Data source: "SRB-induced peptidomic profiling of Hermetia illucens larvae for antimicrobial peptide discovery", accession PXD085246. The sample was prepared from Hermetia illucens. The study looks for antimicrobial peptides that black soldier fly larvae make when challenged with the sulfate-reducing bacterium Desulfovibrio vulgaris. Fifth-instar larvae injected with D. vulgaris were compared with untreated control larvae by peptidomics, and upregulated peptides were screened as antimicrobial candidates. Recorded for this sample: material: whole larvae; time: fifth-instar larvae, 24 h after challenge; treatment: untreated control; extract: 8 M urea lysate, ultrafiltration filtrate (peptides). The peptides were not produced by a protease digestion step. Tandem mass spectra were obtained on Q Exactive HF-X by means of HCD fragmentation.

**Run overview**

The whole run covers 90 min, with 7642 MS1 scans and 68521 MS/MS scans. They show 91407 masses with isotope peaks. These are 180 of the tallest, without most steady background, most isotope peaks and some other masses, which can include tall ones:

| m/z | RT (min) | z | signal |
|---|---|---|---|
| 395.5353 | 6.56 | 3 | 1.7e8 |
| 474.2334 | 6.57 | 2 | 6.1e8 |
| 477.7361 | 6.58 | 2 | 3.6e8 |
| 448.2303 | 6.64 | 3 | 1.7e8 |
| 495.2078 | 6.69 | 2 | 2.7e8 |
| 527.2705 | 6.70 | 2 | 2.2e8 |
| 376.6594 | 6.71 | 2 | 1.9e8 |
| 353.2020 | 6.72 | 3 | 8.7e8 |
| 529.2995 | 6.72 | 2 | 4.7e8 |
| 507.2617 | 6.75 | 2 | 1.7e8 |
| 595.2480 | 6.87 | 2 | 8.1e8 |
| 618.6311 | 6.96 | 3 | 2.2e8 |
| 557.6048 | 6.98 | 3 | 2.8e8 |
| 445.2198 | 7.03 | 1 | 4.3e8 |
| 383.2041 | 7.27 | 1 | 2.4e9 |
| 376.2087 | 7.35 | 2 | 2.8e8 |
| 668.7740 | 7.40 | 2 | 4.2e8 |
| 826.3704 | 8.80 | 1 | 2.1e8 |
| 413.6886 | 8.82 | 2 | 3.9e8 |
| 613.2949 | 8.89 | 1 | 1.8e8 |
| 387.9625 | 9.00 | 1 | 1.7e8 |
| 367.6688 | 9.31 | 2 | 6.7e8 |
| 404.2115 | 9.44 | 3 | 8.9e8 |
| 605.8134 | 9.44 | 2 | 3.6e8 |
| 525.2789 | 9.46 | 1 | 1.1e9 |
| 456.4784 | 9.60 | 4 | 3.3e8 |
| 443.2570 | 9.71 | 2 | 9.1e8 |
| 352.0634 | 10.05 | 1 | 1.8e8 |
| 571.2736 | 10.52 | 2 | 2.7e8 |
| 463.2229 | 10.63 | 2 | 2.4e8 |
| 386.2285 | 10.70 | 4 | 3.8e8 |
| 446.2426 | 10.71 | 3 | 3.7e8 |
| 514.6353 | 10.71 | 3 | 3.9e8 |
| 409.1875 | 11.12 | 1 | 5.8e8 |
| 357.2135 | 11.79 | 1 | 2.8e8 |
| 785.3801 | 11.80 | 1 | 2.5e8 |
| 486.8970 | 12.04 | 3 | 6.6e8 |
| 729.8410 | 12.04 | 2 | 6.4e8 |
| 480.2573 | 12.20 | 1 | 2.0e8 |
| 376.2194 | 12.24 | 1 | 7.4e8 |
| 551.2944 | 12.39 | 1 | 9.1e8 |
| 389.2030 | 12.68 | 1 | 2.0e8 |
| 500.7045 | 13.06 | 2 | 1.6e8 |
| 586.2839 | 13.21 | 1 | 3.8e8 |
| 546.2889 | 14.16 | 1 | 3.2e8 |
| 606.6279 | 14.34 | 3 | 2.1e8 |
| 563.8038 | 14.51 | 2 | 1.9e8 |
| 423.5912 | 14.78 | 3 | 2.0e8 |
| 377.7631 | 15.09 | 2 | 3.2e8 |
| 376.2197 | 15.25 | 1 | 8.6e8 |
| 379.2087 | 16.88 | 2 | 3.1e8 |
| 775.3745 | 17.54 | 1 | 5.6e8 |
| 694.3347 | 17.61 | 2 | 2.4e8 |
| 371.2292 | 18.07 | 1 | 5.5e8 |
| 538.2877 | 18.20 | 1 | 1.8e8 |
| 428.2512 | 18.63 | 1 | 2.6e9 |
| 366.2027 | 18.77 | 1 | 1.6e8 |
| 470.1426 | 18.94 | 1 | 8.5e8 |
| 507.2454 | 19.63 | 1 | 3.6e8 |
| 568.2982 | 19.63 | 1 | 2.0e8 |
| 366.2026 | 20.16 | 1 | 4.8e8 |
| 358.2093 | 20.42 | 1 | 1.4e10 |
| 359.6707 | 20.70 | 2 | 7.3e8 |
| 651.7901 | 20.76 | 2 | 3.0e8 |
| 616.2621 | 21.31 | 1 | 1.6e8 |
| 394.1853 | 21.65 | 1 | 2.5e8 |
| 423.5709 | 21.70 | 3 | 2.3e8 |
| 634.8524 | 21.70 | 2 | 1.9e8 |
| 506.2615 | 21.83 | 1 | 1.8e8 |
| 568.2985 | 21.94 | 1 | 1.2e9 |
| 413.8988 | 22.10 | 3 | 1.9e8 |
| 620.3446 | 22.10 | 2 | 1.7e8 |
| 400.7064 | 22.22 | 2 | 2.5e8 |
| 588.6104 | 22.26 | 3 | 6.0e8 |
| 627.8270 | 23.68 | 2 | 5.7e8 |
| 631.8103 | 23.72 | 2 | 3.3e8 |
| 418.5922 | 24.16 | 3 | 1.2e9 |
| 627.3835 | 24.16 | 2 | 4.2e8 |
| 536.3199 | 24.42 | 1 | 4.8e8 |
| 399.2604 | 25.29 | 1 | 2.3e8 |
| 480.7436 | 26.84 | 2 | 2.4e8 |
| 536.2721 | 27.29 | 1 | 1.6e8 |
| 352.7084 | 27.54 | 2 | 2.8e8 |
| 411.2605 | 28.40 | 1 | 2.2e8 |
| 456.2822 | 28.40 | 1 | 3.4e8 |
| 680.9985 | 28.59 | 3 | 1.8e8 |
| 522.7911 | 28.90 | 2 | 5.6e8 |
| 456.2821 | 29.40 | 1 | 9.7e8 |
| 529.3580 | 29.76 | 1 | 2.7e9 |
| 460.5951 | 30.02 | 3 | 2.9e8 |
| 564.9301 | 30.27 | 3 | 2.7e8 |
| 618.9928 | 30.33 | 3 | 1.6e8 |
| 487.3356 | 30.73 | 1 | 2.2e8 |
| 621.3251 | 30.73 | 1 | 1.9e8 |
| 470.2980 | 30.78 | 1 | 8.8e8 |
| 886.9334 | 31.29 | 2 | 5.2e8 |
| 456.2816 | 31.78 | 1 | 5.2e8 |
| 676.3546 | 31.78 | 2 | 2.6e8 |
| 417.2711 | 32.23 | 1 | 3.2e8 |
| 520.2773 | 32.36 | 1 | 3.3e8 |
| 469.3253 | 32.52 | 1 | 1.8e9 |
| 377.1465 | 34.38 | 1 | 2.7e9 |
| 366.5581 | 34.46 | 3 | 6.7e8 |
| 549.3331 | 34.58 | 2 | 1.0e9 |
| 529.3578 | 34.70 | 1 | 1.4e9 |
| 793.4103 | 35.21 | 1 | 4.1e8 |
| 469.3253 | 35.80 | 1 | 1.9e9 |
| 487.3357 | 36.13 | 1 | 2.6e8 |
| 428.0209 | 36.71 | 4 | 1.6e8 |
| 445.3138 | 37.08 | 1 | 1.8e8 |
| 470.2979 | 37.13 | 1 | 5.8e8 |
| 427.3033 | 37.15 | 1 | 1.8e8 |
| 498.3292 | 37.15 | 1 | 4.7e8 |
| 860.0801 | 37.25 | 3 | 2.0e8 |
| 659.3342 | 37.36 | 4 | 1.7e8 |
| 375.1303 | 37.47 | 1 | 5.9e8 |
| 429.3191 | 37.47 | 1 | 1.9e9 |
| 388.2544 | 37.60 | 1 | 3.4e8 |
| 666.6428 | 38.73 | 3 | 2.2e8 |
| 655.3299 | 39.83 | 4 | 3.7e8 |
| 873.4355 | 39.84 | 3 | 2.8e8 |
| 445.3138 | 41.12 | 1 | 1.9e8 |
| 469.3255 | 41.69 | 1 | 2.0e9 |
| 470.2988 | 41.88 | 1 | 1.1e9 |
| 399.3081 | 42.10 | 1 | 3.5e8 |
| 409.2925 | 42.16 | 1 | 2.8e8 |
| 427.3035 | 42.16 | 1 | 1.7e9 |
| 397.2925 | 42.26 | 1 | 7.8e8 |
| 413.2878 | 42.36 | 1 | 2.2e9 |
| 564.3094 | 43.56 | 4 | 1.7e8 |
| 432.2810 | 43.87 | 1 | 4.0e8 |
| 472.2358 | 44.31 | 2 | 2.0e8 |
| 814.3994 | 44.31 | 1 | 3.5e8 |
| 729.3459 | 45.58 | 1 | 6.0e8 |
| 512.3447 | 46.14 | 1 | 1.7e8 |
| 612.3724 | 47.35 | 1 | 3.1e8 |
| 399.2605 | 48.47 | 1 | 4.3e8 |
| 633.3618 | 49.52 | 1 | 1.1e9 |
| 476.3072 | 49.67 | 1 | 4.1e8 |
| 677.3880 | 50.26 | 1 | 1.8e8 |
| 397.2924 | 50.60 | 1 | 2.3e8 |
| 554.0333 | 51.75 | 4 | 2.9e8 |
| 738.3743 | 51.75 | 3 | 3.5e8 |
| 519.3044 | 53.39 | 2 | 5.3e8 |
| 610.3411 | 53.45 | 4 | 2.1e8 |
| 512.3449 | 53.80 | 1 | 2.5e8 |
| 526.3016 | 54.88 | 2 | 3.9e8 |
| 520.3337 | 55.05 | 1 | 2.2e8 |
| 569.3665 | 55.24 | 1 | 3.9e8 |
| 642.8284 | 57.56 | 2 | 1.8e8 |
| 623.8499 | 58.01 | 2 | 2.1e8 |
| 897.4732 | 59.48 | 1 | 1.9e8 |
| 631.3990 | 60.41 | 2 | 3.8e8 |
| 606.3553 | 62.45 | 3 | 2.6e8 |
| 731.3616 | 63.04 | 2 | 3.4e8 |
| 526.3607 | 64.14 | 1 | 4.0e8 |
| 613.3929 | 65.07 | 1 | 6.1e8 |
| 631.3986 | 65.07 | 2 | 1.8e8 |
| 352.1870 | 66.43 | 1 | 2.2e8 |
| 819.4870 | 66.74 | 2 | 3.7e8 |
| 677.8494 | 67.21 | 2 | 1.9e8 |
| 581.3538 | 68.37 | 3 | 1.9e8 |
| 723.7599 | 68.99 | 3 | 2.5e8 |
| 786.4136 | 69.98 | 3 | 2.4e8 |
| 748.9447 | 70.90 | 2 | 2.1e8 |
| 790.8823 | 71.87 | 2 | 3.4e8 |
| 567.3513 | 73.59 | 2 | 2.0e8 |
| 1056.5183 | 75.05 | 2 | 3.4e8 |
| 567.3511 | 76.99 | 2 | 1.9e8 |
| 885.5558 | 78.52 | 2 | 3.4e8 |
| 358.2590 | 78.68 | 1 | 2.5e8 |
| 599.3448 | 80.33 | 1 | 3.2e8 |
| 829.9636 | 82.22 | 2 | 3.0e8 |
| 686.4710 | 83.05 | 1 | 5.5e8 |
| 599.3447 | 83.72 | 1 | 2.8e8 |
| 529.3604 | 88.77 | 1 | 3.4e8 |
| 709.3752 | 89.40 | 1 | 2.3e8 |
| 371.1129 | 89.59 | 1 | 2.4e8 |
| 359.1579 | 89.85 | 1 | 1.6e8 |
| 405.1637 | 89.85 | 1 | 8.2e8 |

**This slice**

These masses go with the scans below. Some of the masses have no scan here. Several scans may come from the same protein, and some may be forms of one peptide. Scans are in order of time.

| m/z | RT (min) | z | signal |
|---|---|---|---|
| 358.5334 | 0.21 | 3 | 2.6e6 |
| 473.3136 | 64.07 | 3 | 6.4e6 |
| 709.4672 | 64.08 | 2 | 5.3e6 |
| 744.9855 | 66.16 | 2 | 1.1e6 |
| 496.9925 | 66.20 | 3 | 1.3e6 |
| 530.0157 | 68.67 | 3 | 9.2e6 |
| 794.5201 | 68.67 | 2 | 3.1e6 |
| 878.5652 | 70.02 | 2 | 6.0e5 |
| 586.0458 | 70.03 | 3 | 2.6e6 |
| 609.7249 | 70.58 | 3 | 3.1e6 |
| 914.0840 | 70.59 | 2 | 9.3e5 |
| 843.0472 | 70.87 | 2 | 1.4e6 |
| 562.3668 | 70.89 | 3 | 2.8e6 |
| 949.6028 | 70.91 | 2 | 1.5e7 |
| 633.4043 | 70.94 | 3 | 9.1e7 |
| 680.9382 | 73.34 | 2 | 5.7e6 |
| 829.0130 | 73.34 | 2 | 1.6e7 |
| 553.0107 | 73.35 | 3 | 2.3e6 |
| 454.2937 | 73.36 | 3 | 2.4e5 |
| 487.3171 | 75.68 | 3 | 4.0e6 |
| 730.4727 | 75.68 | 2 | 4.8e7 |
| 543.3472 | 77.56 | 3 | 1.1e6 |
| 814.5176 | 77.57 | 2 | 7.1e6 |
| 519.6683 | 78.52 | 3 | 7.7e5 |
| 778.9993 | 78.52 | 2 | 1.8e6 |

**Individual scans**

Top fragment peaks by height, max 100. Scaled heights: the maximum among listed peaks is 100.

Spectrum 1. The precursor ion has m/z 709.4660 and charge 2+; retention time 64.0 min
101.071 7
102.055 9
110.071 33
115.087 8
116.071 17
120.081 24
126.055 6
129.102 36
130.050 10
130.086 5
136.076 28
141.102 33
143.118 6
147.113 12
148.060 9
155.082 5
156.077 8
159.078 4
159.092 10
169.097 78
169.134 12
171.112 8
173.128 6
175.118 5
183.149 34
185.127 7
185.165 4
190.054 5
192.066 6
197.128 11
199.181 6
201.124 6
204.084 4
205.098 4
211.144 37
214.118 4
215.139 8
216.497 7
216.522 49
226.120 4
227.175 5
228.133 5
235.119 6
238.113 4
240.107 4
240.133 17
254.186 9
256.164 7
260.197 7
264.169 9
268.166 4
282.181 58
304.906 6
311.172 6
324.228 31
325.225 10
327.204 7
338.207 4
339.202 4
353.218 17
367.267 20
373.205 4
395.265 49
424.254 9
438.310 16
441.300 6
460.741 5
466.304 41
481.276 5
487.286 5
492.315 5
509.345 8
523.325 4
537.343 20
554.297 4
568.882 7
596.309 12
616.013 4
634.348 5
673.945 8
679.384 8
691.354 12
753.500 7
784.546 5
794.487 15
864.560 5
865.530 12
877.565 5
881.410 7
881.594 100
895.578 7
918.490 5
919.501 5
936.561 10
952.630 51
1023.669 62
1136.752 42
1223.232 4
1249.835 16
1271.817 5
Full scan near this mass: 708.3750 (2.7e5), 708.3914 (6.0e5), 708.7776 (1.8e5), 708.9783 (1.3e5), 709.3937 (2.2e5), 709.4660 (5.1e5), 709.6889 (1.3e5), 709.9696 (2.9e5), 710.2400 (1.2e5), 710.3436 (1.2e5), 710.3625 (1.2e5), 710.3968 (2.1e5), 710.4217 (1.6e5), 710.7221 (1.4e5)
Peptide: APILAAPAARLLLK - 0.99
Ion assignments: 129.10 (y1-H2O+), 130.09 (y1-NH3+), 141.10 (a2+), 147.11 (y1+), 169.10 (b2+), 183.15 (internal-PI-CO), 185.13 (internal-LA), 199.18 (internal-IL-CO), 211.14 (internal-PI), 227.18 (internal-IL), 240.13 (internal-AAP), 254.19 (a3+), 256.16 (internal-LAA), 260.20 (y2+), 264.17 (b3-H2O+), 282.18 (b3+), 311.17 (internal-AAPA), 324.23 (internal-PIL), 353.22 (internal-LAAP), 367.27 (a4+), 395.27 (b4+), 438.31 (a5+), 441.30 (y8++), 466.30 (b5+), 509.35 (a6+), 523.33 (b11++), 537.34 (b6+), 568.88 (y11++), 673.95 (y13++), 784.55 (y7+), 864.56 (y8-NH3+), 881.59 (y8+), 952.63 (y9+), 1023.67 (y10+), 1136.75 (y11+), 1249.84 (y12+), 1271.82 (b13+)

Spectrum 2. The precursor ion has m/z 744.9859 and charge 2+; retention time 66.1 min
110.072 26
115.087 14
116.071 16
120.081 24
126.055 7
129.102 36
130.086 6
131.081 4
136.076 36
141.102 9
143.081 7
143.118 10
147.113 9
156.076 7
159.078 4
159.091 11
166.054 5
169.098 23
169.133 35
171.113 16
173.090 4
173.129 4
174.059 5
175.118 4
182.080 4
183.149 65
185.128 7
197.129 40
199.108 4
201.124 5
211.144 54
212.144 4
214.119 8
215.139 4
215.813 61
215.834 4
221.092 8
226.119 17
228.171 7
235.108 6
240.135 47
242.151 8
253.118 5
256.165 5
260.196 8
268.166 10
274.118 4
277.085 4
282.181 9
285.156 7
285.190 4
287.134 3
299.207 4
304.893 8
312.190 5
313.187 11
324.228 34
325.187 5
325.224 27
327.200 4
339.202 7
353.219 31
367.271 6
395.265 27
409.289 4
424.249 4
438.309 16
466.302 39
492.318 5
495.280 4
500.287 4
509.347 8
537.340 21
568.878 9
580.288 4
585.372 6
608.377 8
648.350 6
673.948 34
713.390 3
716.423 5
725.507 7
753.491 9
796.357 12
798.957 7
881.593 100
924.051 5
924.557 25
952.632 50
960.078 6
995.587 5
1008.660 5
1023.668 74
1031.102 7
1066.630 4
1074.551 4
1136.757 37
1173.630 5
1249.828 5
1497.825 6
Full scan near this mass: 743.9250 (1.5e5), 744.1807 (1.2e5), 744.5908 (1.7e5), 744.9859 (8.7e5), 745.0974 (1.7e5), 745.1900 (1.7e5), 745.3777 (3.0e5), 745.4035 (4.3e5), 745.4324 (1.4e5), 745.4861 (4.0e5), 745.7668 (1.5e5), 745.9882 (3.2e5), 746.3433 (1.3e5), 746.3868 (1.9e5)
Relative to scan 1, this peptide measures about 71.04 Da heavier. The peaks in common include scan 1's y2+, y8+, y9+, y10+, y11+, y11++, y12+ and y13++. Shifted by that mass: that scan's b2+ to 240.14 (b3+ here), b3+ to 353.22 (b4+ here), b4+ to 466.30 (b5+ here), b5+ to 537.34 (b6+ here), b6+ to 608.38 (b7+ here).
Peptide: AAPILAAPAARLLLK - 0.99
Ion assignments: 115.09 (a2+), 129.10 (y1-H2O+), 130.09 (y1-NH3+), 143.08 (b2+), 147.11 (y1+), 240.14 (b3+), 256.17 (internal-LAA), 260.20 (y2+), 282.18 (internal-API), 324.23 (internal-PIL), 325.22 (a4+), 353.22 (b4+), 395.27 (internal-APIL), 438.31 (a5+), 466.30 (b5+), 509.35 (a6+), 537.34 (b6+), 568.88 (y11++), 608.38 (b7+), 673.95 (y13++), 881.59 (y8+), 952.63 (y9+), 1023.67 (y10+), 1136.76 (y11+), 1249.83 (y12+)

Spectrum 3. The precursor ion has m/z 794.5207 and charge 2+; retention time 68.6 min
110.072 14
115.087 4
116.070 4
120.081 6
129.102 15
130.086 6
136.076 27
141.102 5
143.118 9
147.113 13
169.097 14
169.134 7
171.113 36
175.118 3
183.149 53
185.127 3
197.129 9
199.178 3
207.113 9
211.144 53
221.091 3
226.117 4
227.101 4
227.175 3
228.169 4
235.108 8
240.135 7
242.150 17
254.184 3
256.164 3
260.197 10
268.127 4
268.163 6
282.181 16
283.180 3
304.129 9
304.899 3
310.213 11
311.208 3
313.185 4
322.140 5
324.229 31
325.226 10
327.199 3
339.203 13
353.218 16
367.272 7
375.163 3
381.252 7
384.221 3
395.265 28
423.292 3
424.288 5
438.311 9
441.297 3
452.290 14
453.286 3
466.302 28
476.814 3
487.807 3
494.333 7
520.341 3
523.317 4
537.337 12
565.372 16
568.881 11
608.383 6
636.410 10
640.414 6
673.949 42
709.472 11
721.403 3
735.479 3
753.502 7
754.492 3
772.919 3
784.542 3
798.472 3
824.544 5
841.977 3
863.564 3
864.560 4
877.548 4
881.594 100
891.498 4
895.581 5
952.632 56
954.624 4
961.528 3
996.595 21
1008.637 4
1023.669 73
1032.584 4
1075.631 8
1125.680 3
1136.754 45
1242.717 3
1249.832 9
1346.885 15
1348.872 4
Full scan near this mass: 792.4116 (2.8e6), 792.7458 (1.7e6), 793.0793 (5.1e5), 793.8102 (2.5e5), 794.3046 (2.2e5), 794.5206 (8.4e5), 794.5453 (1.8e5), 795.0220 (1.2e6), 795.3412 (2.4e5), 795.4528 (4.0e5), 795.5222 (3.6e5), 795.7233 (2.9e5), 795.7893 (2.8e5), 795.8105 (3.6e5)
Compared with scan 2, the neutral mass is about 99.07 Da heavier. The peaks in common include that scan's y2+, y8+, y9+, y10+, y11+, y11++, y12+ and y13++. Shifted by that mass: scan 2's b2+ to 242.15 (b3+ here), b3+ to 339.20 (b4+ here), b4+ to 452.29 (b5+ here), b5+ to 565.37 (b6+ here), b6+ to 636.41 (b7+ here).
Peptide: VAAPILAAPAARLLLK - 0.99
Ion assignments: 129.10 (y1-H2O+), 130.09 (y1-NH3+), 141.10 (internal-AP-CO), 143.12 (a2+), 147.11 (y1+), 169.10 (internal-AP), 171.11 (b2+), 183.15 (internal-PI-CO), 185.13 (internal-LA), 211.14 (internal-PI), 227.18 (internal-IL), 240.14 (internal-AAP), 242.15 (b3+), 256.16 (internal-LAA), 260.20 (y2+), 282.18 (internal-API), 311.21 (a4+), 324.23 (internal-PIL), 339.20 (b4+), 353.22 (internal-AAPI), 395.27 (internal-APIL), 441.30 (y8++), 452.29 (b5+), 466.30 (internal-PILAA), 565.37 (b6+), 568.88 (y11++), 608.38 (b13++), 636.41 (b7+), 673.95 (y13++), 709.47 (y14++), 784.54 (y7+), 864.56 (y8-NH3+), 881.59 (y8+), 952.63 (y9+), 1023.67 (y10+), 1136.75 (y11+), 1249.83 (y12+), 1346.89 (y13+)

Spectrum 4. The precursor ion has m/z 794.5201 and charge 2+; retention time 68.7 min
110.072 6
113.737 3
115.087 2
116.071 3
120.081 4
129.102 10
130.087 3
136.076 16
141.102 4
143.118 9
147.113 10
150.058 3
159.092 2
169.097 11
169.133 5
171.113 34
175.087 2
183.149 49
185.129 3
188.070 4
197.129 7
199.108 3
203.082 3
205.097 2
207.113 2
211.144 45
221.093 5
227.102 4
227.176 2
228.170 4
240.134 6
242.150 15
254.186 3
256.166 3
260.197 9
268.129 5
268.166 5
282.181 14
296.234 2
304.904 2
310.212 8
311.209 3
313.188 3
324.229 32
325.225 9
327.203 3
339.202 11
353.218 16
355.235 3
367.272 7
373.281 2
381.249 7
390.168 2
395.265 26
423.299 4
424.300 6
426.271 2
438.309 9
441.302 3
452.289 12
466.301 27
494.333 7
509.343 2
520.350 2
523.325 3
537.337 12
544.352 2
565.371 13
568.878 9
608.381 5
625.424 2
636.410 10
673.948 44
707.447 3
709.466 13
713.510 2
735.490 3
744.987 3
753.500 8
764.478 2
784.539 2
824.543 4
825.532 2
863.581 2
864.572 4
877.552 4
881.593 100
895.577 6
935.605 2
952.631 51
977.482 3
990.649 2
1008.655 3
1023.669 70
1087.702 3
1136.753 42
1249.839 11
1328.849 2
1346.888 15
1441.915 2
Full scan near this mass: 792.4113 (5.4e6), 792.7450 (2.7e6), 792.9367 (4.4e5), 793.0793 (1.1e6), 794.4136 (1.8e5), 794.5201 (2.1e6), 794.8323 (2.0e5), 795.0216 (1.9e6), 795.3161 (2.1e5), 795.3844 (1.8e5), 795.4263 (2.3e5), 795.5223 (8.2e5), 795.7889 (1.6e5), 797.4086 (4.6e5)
The same precursor as scan 3 and at about the same time. Shared peaks include scan 3's y9+, y10+, y11+, y11++, y12+, y13+, y13++ and y14++.
Peptide: VAAPILAAPAARLLLK - 0.99
Ion assignments: 129.10 (y1-H2O+), 130.09 (y1-NH3+), 141.10 (internal-AP-CO), 143.12 (a2+), 147.11 (y1+), 169.10 (internal-AP), 171.11 (b2+), 183.15 (internal-PI-CO), 185.13 (internal-LA), 211.14 (internal-PI), 227.18 (internal-IL), 240.13 (internal-AAP), 242.15 (b3+), 256.17 (internal-LAA), 260.20 (y2+), 282.18 (internal-API), 311.21 (a4+), 324.23 (internal-PIL), 339.20 (b4+), 353.22 (internal-AAPI), 373.28 (y3+), 395.27 (internal-APIL), 441.30 (y8++), 452.29 (b5+), 466.30 (internal-PILAA), 565.37 (b6+), 568.88 (y11++), 608.38 (b13++), 625.42 (y12++), 636.41 (b7+), 673.95 (y13++), 707.45 (b8+), 709.47 (y14++), 713.51 (y6+), 744.99 (y15++), 784.54 (y7+), 864.57 (y8-NH3+), 881.59 (y8+), 935.61 (y9-NH3+), 952.63 (y9+), 1023.67 (y10+), 1136.75 (y11+), 1249.84 (y12+), 1328.85 (b14+), 1346.89 (y13+), 1441.92 (b15+)

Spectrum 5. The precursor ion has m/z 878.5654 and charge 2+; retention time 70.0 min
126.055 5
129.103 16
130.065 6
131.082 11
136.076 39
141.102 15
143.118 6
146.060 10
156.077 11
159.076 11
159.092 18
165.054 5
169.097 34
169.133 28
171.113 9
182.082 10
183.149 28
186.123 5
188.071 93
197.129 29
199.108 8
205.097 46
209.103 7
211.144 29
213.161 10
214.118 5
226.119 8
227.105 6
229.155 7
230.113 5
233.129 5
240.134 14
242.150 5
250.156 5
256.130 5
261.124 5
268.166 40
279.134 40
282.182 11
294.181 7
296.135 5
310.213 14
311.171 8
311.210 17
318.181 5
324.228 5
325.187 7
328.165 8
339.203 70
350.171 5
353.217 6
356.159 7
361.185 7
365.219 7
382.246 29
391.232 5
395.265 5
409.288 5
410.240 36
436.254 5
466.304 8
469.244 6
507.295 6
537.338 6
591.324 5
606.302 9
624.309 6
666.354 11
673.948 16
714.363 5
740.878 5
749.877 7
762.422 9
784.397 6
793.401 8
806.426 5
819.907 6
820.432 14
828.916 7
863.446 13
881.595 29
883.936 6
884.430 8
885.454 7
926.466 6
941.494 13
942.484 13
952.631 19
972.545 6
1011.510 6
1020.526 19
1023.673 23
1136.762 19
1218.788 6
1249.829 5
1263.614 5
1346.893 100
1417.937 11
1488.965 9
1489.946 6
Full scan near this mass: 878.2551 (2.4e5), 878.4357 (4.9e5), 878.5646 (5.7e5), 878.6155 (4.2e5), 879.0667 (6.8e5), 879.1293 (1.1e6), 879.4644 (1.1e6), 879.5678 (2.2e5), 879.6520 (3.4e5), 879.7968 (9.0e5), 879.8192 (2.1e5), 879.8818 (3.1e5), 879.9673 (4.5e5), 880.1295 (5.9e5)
Against scan 3, the neutral mass is about 168.09 Da heavier. Shared peaks include that scan's y8+, y9+, y10+, y11+, y12+, y13+ and y13++. Moved by the same mass: scan 3's b2+ to 339.20 (b4+ here), b3+ to 410.24 (b5+ here), b4+ to 507.30 (b6+ here).
Peptide: APVAAPILAAPAARLLLK - 0.99
Ion assignments: 129.10 (y1-H2O+), 141.10 (a2+), 169.10 (b2+), 240.13 (internal-AAP), 242.15 (internal-VAA), 250.16 (b3-H2O+), 268.17 (b3+), 282.18 (internal-API), 311.17 (internal-AAPA), 311.21 (a4+), 324.23 (internal-PIL), 339.20 (b4+), 353.22 (internal-AAPI), 382.25 (a5+), 395.27 (internal-APIL), 410.24 (b5+), 436.25 (internal-PVAAP), 466.30 (internal-PILAA), 507.30 (b6+), 673.95 (y13++), 881.60 (y8+), 952.63 (y9+), 1023.67 (y10+), 1136.76 (y11+), 1249.83 (y12+), 1346.89 (y13+), 1417.94 (y14+), 1488.97 (y15+)

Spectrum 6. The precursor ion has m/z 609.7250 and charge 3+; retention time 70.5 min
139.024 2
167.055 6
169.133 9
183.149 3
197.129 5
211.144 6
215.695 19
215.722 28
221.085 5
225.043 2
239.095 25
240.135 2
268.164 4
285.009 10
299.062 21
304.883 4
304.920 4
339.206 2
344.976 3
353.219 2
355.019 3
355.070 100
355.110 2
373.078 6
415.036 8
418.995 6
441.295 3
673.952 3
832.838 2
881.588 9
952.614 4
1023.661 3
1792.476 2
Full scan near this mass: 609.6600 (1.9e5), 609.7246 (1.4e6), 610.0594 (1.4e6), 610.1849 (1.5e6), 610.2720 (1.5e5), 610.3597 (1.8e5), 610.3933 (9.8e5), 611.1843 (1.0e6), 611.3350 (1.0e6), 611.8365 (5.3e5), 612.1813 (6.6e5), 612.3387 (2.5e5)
Against scan 5, the neutral mass is about 71.04 Da heavier. The peaks in common include scan 5's y8+, y9+, y10+ and y13++. Moved by the same mass: scan 5's b2+ to 240.14 (b3+ here), b3+ to 339.21 (b4+ here).
Peptide: AAPVAAPILAAPAARLLLK - 0.90
Ion assignments: 240.14 (b3+), 339.21 (b4+), 441.30 (y8++), 673.95 (y13++), 881.59 (y8+), 952.61 (y9+), 1023.66 (y10+)

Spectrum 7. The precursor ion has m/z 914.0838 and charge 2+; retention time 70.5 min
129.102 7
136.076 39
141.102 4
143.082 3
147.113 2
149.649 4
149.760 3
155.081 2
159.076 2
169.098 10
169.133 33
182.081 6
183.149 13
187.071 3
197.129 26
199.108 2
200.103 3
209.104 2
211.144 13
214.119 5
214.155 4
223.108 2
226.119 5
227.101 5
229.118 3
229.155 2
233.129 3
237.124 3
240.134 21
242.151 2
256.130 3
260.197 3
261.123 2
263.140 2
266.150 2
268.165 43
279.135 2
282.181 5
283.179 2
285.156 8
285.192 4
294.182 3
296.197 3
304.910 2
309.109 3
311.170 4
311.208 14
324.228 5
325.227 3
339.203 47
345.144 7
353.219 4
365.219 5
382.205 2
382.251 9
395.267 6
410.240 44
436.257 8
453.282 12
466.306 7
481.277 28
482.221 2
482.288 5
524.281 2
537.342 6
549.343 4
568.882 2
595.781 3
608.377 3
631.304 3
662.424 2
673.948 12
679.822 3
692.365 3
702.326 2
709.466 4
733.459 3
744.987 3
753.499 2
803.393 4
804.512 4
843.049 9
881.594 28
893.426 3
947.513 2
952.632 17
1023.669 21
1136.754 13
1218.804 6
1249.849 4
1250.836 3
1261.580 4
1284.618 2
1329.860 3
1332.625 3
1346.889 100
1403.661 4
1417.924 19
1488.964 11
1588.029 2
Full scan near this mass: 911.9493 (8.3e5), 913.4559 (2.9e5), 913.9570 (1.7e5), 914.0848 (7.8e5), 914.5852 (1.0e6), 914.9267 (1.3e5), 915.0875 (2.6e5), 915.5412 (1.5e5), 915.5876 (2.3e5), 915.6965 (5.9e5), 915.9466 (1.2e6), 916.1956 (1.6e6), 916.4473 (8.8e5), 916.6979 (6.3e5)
The same neutral mass as scan 6, in a different charge state and at about the same time. Recurring here: that scan's b3+, b4+, y8+, y9+, y10+ and y13++.
Peptide: AAPVAAPILAAPAARLLLK - 0.99
Ion assignments: 129.10 (y1-H2O+), 141.10 (internal-AP-CO), 143.08 (b2+), 147.11 (y1+), 169.10 (internal-AP), 169.13 (internal-PV-CO), 183.15 (internal-PI-CO), 197.13 (internal-PV), 211.14 (internal-PI), 240.13 (b3+), 242.15 (internal-VAA), 260.20 (y2+), 268.17 (internal-APV), 282.18 (internal-API), 311.17 (internal-AAPA), 311.21 (a4+), 324.23 (internal-PIL), 339.20 (b4+), 353.22 (internal-AAPI), 395.27 (internal-APIL), 410.24 (b5+), 436.26 (internal-PVAAP), 453.28 (a6+), 466.31 (internal-PILAA), 481.28 (b6+), 549.34 (internal-PVAAPI), 568.88 (y11++), 673.95 (y13++), 709.47 (y14++), 744.99 (y15++), 843.05 (y17++), 881.59 (y8+), 952.63 (y9+), 1023.67 (y10+), 1136.75 (y11+), 1329.86 (y13-NH3+), 1346.89 (y13+), 1417.92 (y14+), 1488.96 (y15+), 1588.03 (y16+)

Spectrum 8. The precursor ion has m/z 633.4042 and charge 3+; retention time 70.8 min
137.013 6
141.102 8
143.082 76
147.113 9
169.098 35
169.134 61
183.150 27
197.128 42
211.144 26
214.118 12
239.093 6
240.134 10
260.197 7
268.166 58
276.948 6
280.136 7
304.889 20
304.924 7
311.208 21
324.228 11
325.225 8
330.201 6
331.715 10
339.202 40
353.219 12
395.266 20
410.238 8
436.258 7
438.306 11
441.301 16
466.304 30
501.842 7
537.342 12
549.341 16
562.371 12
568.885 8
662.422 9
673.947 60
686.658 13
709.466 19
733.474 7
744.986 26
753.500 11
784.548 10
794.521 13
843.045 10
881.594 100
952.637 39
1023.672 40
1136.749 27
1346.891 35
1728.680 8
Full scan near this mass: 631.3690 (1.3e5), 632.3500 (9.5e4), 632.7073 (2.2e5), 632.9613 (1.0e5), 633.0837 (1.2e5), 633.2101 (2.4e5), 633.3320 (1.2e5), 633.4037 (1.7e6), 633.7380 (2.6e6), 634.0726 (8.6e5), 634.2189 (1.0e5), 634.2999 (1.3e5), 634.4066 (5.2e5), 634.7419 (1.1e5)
Relative to scan 6, this peptide measures about 71.04 Da heavier. Recurring here: that scan's y8+, y8++, y10+ and y13++. Moved by the same mass: scan 6's b4+ to 410.24 (b5+ here).
Peptide: AAAPVAAPILAAPAARLLLK - 0.99
Ion assignments: 141.10 (internal-AP-CO), 143.08 (b2+), 147.11 (y1+), 169.10 (internal-AP), 169.13 (internal-PV-CO), 183.15 (internal-PI-CO), 197.13 (internal-PV), 211.14 (internal-PI), 214.12 (b3+), 240.13 (internal-AAP), 260.20 (y2+), 268.17 (internal-APV), 324.23 (internal-PIL), 339.20 (internal-AAPV), 353.22 (internal-AAPI), 395.27 (internal-APIL), 410.24 (b5+), 436.26 (internal-PVAAP), 441.30 (y8++), 466.30 (internal-PILAA), 549.34 (internal-PVAAPI), 562.37 (y17+++), 568.89 (y11++), 673.95 (y13++), 709.47 (y14++), 744.99 (y15++), 784.55 (y7+), 794.52 (y16++), 843.05 (y17++), 881.59 (y8+), 952.64 (y9+), 1023.67 (y10+), 1136.75 (y11+), 1346.89 (y13+)

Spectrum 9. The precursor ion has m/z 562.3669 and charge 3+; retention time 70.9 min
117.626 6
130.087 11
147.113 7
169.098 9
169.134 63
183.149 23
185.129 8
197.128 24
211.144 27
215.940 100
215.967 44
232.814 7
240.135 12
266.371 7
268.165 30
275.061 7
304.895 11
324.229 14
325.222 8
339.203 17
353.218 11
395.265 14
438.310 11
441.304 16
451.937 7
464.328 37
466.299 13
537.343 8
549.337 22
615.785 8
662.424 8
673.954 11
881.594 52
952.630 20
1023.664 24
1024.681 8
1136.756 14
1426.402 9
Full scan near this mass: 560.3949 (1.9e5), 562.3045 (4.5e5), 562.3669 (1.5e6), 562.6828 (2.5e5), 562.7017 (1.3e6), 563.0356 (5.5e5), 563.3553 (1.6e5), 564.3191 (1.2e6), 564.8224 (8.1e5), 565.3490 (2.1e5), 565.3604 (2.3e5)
Against scan 5, the neutral mass is about 71.04 Da lighter. Shared peaks include scan 5's y8+, y9+, y10+, y11+ and y13++. Moved by the same mass: scan 5's b3+ to 197.13 (b2+ here), b4+ to 268.17 (b3+ here), b5+ to 339.20 (b4+ here).
Peptide: PVAAPILAAPAARLLLK - 0.99
Ion assignments: 130.09 (y1-NH3+), 147.11 (y1+), 169.10 (internal-AP), 169.13 (a2+), 183.15 (internal-PI-CO), 185.13 (internal-LA), 197.13 (b2+), 211.14 (internal-PI), 240.14 (internal-AAP), 268.17 (b3+), 324.23 (internal-PIL), 339.20 (b4+), 353.22 (internal-AAPI), 395.27 (internal-APIL), 441.30 (y8++), 466.30 (internal-PILAA), 549.34 (b6+), 662.42 (b7+), 673.95 (y13++), 881.59 (y8+), 952.63 (y9+), 1023.66 (y10+), 1136.76 (y11+)

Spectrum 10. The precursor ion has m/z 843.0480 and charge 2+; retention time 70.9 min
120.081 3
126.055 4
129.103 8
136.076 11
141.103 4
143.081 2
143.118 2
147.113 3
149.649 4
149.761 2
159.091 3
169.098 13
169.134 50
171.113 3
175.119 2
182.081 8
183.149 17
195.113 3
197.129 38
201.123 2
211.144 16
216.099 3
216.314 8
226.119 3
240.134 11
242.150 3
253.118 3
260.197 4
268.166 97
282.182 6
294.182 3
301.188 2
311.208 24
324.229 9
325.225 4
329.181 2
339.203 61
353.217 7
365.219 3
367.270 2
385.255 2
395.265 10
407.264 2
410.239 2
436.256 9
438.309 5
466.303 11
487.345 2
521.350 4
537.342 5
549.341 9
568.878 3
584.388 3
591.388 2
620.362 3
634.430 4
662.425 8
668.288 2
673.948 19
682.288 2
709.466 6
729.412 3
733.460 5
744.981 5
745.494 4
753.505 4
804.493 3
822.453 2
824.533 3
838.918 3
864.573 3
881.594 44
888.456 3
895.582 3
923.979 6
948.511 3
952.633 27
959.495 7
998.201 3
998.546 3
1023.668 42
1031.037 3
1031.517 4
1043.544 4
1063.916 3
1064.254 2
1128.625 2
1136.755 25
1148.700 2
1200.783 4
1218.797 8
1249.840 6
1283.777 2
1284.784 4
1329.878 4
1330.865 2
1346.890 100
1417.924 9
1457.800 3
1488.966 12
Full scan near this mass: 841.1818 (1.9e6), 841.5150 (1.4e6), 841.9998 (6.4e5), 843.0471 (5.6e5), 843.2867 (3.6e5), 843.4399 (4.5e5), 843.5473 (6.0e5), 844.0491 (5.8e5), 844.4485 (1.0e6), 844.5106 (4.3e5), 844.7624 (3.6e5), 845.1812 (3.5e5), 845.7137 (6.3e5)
The same neutral mass as scan 9, at another charge and at about the same time. Shared peaks include scan 9's b6+, b7+, y1+, y8+, y9+, y10+, y11+ and y13++.
Peptide: PVAAPILAAPAARLLLK - 0.99
Ion assignments: 129.10 (y1-H2O+), 141.10 (internal-AP-CO), 143.08 (internal-AA), 143.12 (internal-VA-CO), 147.11 (y1+), 169.10 (internal-AP), 169.13 (a2+), 171.11 (internal-VA), 183.15 (internal-PI-CO), 197.13 (b2+), 211.14 (internal-PI), 240.13 (internal-AAP), 242.15 (internal-VAA), 260.20 (y2+), 268.17 (b3+), 282.18 (internal-API), 311.21 (a4+), 324.23 (internal-PIL), 339.20 (b4+), 353.22 (internal-AAPI), 395.27 (internal-APIL), 436.26 (b5+), 466.30 (internal-PILAA), 549.34 (b6+), 568.88 (y11++), 634.43 (a7+), 662.43 (b7+), 673.95 (y13++), 709.47 (y14++), 733.46 (b8+), 744.98 (y15++), 804.49 (b9+), 864.57 (y8-NH3+), 881.59 (y8+), 952.63 (y9+), 1023.67 (y10+), 1136.76 (y11+), 1249.84 (y12+), 1346.89 (y13+), 1417.92 (y14+), 1488.97 (y15+)

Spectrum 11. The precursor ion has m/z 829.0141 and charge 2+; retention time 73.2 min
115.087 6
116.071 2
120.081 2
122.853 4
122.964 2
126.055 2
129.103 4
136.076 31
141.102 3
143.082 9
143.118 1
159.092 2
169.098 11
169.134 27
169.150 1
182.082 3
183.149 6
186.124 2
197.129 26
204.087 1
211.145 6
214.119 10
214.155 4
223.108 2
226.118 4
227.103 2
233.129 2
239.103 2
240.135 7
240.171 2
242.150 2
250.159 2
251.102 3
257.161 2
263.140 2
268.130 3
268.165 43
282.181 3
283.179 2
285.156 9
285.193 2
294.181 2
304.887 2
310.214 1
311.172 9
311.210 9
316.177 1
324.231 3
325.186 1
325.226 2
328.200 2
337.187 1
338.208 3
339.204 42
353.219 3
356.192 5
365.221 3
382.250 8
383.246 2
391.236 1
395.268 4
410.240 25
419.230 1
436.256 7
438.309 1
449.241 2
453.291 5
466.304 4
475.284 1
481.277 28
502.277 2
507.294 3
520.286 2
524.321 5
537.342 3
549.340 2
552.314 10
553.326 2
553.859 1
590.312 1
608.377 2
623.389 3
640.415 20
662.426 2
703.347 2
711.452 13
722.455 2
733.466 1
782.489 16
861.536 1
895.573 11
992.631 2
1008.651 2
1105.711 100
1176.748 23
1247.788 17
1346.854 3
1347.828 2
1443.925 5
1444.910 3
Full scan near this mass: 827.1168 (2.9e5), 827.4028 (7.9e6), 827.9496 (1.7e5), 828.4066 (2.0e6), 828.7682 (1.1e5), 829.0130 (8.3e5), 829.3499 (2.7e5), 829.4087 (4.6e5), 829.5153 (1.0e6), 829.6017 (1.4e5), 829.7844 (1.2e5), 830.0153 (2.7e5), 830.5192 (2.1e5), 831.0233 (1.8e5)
Relative to scan 8, the neutral mass is about 241.18 Da lighter. The peaks in common include scan 8's b2+, b3+ and b5+. Shifted by that mass: that scan's y8+ to 640.42 (y6+ here), y9+ to 711.45 (y7+ here), y10+ to 782.49 (y8+ here), y11+ to 895.57 (y9+ here), y13+ to 1105.71 (y11+ here).
Peptide: AAAPVAAPILAAPAARLL - 0.99
Ion assignments: 115.09 (a2+), 141.10 (internal-AP-CO), 143.08 (b2+), 169.10 (internal-AP), 169.13 (internal-PV-CO), 183.15 (internal-PI-CO), 186.12 (a3+), 197.13 (internal-PV), 211.15 (internal-PI), 214.12 (b3+), 240.14 (internal-AAP), 242.15 (internal-VAA), 268.17 (internal-APV), 282.18 (internal-API), 283.18 (a4+), 311.17 (b4+), 324.23 (internal-PIL), 339.20 (internal-AAPV), 353.22 (internal-AAPI), 395.27 (internal-APIL), 410.24 (b5+), 436.26 (internal-PVAAP), 466.30 (internal-PILAA), 481.28 (b6+), 524.32 (a7+), 549.34 (internal-PVAAPI), 552.31 (b7+), 623.39 (y6-NH3+), 640.42 (y6+), 711.45 (y7+), 722.46 (y15++), 782.49 (y8+), 895.57 (y9+), 1008.65 (y10+), 1105.71 (y11+), 1176.75 (y12+), 1247.79 (y13+), 1346.85 (y14+)

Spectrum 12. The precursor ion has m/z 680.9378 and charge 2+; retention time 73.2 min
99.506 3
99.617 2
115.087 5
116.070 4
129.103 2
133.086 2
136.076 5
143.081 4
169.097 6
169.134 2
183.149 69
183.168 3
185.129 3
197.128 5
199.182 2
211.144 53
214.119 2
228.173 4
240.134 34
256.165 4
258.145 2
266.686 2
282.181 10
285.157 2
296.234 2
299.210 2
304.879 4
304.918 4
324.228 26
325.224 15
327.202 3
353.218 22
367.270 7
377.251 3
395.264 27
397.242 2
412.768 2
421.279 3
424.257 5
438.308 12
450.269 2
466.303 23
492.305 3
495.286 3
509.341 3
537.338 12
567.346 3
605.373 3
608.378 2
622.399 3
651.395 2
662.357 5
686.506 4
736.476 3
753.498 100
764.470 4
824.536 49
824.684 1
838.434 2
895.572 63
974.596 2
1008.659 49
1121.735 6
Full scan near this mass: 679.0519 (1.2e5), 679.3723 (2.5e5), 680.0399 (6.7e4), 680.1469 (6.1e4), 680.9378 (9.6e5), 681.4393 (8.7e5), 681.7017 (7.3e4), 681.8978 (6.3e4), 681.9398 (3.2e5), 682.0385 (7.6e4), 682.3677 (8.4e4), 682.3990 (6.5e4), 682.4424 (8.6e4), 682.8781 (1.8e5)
Relative to scan 2, this peptide measures about 128.10 Da lighter. Shared peaks include scan 2's b2+, b3+, b4+, b5+, b6+ and b7+. Moved by the same mass: scan 2's y8+ to 753.50 (y7+ here), y9+ to 824.54 (y8+ here), y10+ to 895.57 (y9+ here), y11+ to 1008.66 (y10+ here), y12+ to 1121.74 (y11+ here).
Peptide: AAPILAAPAARLLL - 0.90
Ion assignments: 115.09 (a2+), 143.08 (b2+), 169.10 (internal-AP), 183.15 (internal-PI-CO), 185.13 (internal-LA), 211.14 (internal-PI), 240.13 (b3+), 256.17 (internal-LAA), 282.18 (internal-API), 324.23 (internal-PIL), 325.22 (a4+), 353.22 (b4+), 377.25 (y7++), 395.26 (internal-APIL), 412.77 (y8++), 438.31 (a5+), 466.30 (b5+), 509.34 (a6+), 537.34 (b6+), 608.38 (b7+), 622.40 (internal-PAARLL), 736.48 (y7-NH3+), 753.50 (y7+), 824.54 (y8+), 895.57 (y9+), 1008.66 (y10+), 1121.74 (y11+)

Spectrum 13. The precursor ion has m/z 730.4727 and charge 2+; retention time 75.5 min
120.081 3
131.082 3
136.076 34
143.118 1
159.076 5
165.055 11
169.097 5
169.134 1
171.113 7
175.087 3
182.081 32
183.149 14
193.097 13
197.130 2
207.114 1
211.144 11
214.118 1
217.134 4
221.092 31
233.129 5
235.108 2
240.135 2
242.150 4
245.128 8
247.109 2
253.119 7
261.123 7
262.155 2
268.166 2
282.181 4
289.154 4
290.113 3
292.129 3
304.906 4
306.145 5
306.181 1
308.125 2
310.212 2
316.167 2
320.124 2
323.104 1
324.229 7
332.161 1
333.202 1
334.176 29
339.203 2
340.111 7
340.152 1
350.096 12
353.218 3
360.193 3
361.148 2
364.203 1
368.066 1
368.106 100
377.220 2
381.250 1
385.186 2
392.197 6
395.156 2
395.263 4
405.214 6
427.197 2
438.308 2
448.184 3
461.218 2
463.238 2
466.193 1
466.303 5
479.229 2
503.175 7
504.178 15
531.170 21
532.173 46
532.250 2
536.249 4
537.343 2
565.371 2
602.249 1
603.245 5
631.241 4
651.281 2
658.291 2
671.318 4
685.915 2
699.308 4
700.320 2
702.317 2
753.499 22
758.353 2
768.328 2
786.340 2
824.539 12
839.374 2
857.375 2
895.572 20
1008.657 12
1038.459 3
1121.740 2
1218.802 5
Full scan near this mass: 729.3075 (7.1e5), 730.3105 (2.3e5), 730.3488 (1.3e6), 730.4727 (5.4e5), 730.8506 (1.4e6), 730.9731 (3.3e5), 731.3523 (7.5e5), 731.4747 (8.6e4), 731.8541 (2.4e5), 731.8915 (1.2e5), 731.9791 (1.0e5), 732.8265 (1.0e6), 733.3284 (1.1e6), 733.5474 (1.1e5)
Relative to scan 12, the neutral mass is about 99.07 Da heavier. The peaks in common include that scan's y7+, y8+, y9+, y10+ and y11+. Shifted by that mass: scan 12's b2+ to 242.15 (b3+ here), b3+ to 339.20 (b4+ here), b5+ to 565.37 (b6+ here).
Peptide: VAAPILAAPAARLLL - 0.90
Ion assignments: 143.12 (a2+), 171.11 (b2+), 242.15 (b3+), 339.20 (b4+), 565.37 (b6+), 753.50 (y7+), 824.54 (y8+), 895.57 (y9+), 1008.66 (y10+), 1121.74 (y11+), 1218.80 (y12+)

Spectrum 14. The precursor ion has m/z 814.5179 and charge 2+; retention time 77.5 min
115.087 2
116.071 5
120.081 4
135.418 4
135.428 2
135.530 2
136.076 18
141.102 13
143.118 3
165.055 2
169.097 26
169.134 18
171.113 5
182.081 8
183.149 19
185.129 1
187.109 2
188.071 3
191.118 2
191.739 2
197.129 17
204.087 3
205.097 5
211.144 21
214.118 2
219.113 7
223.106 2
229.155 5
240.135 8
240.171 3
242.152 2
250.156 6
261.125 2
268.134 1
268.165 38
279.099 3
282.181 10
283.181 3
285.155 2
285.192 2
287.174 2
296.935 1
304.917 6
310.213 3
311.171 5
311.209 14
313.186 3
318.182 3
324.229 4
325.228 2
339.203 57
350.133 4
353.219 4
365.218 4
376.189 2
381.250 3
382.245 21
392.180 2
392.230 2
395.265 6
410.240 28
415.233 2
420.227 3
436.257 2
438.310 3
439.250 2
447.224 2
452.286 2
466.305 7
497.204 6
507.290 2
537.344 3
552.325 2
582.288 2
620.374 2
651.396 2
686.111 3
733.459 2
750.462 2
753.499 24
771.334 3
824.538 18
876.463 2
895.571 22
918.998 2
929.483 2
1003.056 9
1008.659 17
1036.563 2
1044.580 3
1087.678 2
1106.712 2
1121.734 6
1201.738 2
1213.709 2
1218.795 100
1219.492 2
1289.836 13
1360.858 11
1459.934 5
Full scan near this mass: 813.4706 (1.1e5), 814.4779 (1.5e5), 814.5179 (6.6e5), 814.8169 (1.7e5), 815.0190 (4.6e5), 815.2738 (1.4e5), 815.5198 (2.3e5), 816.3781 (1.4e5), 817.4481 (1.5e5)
Compared with scan 5, this peptide measures about 128.09 Da lighter. Shared peaks include scan 5's b2+, b3+, b4+, b5+ and b6+. Moved by the same mass: scan 5's y8+ to 753.50 (y7+ here), y9+ to 824.54 (y8+ here), y10+ to 895.57 (y9+ here), y11+ to 1008.66 (y10+ here), y12+ to 1121.73 (y11+ here).
Peptide: APVAAPILAAPAARLLL - 0.99
Ion assignments: 141.10 (a2+), 143.12 (internal-VA-CO), 169.10 (b2+), 169.13 (internal-PV-CO), 171.11 (internal-VA), 183.15 (internal-PI-CO), 185.13 (internal-LA), 197.13 (internal-PV), 211.14 (internal-PI), 240.14 (internal-AAP), 240.17 (a3+), 242.15 (internal-VAA), 250.16 (b3-H2O+), 268.17 (b3+), 282.18 (internal-API), 311.17 (internal-AAPA), 311.21 (a4+), 324.23 (internal-PIL), 339.20 (b4+), 353.22 (internal-AAPI), 382.25 (a5+), 392.23 (b5-H2O+), 395.27 (internal-APIL), 410.24 (b5+), 436.26 (internal-PVAAP), 466.31 (internal-PILAA), 507.29 (b6+), 620.37 (b7+), 733.46 (b8+), 753.50 (y7+), 824.54 (y8+), 895.57 (y9+), 1008.66 (y10+), 1121.73 (y11+), 1218.80 (y12+), 1289.84 (y13+), 1360.86 (y14+), 1459.93 (y15+)

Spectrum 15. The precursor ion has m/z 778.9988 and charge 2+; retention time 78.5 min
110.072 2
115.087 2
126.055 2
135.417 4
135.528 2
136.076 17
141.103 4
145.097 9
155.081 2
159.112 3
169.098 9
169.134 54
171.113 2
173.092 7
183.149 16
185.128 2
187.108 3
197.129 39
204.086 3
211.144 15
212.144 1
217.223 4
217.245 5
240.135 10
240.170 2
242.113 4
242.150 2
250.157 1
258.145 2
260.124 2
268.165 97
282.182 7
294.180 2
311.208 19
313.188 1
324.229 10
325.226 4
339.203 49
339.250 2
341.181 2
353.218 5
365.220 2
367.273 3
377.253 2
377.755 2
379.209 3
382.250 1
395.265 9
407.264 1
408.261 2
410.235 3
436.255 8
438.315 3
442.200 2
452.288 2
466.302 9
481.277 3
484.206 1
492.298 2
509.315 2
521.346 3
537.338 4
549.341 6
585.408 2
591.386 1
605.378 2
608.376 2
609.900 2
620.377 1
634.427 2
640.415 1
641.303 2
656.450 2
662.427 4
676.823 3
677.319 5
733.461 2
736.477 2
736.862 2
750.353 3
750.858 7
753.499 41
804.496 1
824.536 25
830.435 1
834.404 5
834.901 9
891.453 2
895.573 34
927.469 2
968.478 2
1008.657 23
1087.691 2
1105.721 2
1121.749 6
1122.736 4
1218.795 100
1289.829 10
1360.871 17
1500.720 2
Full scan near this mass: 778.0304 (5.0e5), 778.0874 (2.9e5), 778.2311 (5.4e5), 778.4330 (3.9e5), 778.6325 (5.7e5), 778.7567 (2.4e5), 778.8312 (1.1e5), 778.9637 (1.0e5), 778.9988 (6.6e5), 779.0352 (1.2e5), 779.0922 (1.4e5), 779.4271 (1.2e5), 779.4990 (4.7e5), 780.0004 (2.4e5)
Against scan 14, this peptide measures about 71.04 Da lighter. Shared peaks include scan 14's y7+, y8+, y9+, y10+, y11+, y12+, y13+ and y14+. Moved by the same mass: that scan's b3+ to 197.13 (b2+ here), b4+ to 268.17 (b3+ here), b5+ to 339.20 (b4+ here), b6+ to 436.26 (b5+ here), b7+ to 549.34 (b6+ here).
Peptide: PVAAPILAAPAARLLL - 0.99
Ion assignments: 141.10 (internal-AP-CO), 169.10 (internal-AP), 169.13 (a2+), 171.11 (internal-VA), 183.15 (internal-PI-CO), 185.13 (internal-LA), 197.13 (b2+), 211.14 (internal-PI), 240.14 (internal-AAP), 240.17 (a3+), 242.15 (internal-VAA), 250.16 (b3-H2O+), 268.17 (b3+), 282.18 (internal-API), 311.21 (a4+), 324.23 (internal-PIL), 339.20 (b4+), 353.22 (internal-AAPI), 395.27 (internal-APIL), 408.26 (a5+), 436.26 (b5+), 466.30 (internal-PILAA), 521.35 (a6+), 549.34 (b6+), 585.41 (y5+), 609.90 (y12++), 634.43 (a7+), 656.45 (y6+), 662.43 (b7+), 733.46 (b8+), 736.48 (y7-NH3+), 753.50 (y7+), 804.50 (b9+), 824.54 (y8+), 895.57 (y9+), 1008.66 (y10+), 1121.75 (y11+), 1218.80 (y12+), 1289.83 (y13+), 1360.87 (y14+)

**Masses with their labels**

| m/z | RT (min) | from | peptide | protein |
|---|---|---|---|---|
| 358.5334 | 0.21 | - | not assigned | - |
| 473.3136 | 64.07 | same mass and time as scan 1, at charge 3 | APILAAPAARLLLK | Uncharacterized protein (A0A7R8ULH2) |
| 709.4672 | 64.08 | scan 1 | APILAAPAARLLLK | Uncharacterized protein (A0A7R8ULH2) |
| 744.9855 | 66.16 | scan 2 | AAPILAAPAARLLLK | Uncharacterized protein (A0A7R8ULH2) |
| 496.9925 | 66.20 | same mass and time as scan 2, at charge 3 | AAPILAAPAARLLLK | Uncharacterized protein (A0A7R8ULH2) |
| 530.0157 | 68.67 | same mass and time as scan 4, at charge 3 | VAAPILAAPAARLLLK | Uncharacterized protein (A0A7R8ULH2) |
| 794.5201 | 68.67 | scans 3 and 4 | VAAPILAAPAARLLLK | Uncharacterized protein (A0A7R8ULH2) |
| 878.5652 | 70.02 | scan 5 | APVAAPILAAPAARLLLK | Uncharacterized protein (A0A7R8ULH2) |
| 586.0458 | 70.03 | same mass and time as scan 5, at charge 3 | APVAAPILAAPAARLLLK | Uncharacterized protein (A0A7R8ULH2) |
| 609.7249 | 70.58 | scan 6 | AAPVAAPILAAPAARLLLK | Uncharacterized protein (A0A7R8ULH2) |
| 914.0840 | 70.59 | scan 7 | AAPVAAPILAAPAARLLLK | Uncharacterized protein (A0A7R8ULH2) |
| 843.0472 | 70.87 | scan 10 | PVAAPILAAPAARLLLK | Uncharacterized protein (A0A7R8ULH2) |
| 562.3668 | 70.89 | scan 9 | PVAAPILAAPAARLLLK | Uncharacterized protein (A0A7R8ULH2) |
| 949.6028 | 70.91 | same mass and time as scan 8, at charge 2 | AAAPVAAPILAAPAARLLLK | Uncharacterized protein (A0A7R8ULH2) |
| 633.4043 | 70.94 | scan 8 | AAAPVAAPILAAPAARLLLK | Uncharacterized protein (A0A7R8ULH2) |
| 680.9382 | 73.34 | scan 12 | AAPILAAPAARLLL | Uncharacterized protein (A0A7R8ULH2) |
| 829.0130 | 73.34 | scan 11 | AAAPVAAPILAAPAARLL | Uncharacterized protein (A0A7R8ULH2) |
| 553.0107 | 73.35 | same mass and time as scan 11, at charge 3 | AAAPVAAPILAAPAARLL | Uncharacterized protein (A0A7R8ULH2) |
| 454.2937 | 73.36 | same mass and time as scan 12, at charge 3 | AAPILAAPAARLLL | Uncharacterized protein (A0A7R8ULH2) |
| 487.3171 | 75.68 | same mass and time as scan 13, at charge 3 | VAAPILAAPAARLLL | Uncharacterized protein (A0A7R8ULH2) |
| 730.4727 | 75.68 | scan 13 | VAAPILAAPAARLLL | Uncharacterized protein (A0A7R8ULH2) |
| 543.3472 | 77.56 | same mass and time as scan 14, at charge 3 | APVAAPILAAPAARLLL | Uncharacterized protein (A0A7R8ULH2) |
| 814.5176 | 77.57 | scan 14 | APVAAPILAAPAARLLL | Uncharacterized protein (A0A7R8ULH2) |
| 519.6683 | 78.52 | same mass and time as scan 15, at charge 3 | PVAAPILAAPAARLLL | Uncharacterized protein (A0A7R8ULH2) |
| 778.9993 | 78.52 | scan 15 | PVAAPILAAPAARLLL | Uncharacterized protein (A0A7R8ULH2) |

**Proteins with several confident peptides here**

- Scans 1, 2, 3, 4, 5, 6, 7, 8, 9, 10, 11, 12, 13, 14 and 15: 12 peptides of Uncharacterized protein (HERILL_LOCUS5691, A0A7R8ULH2). These scans cover residues 90-109 of its 109 residues.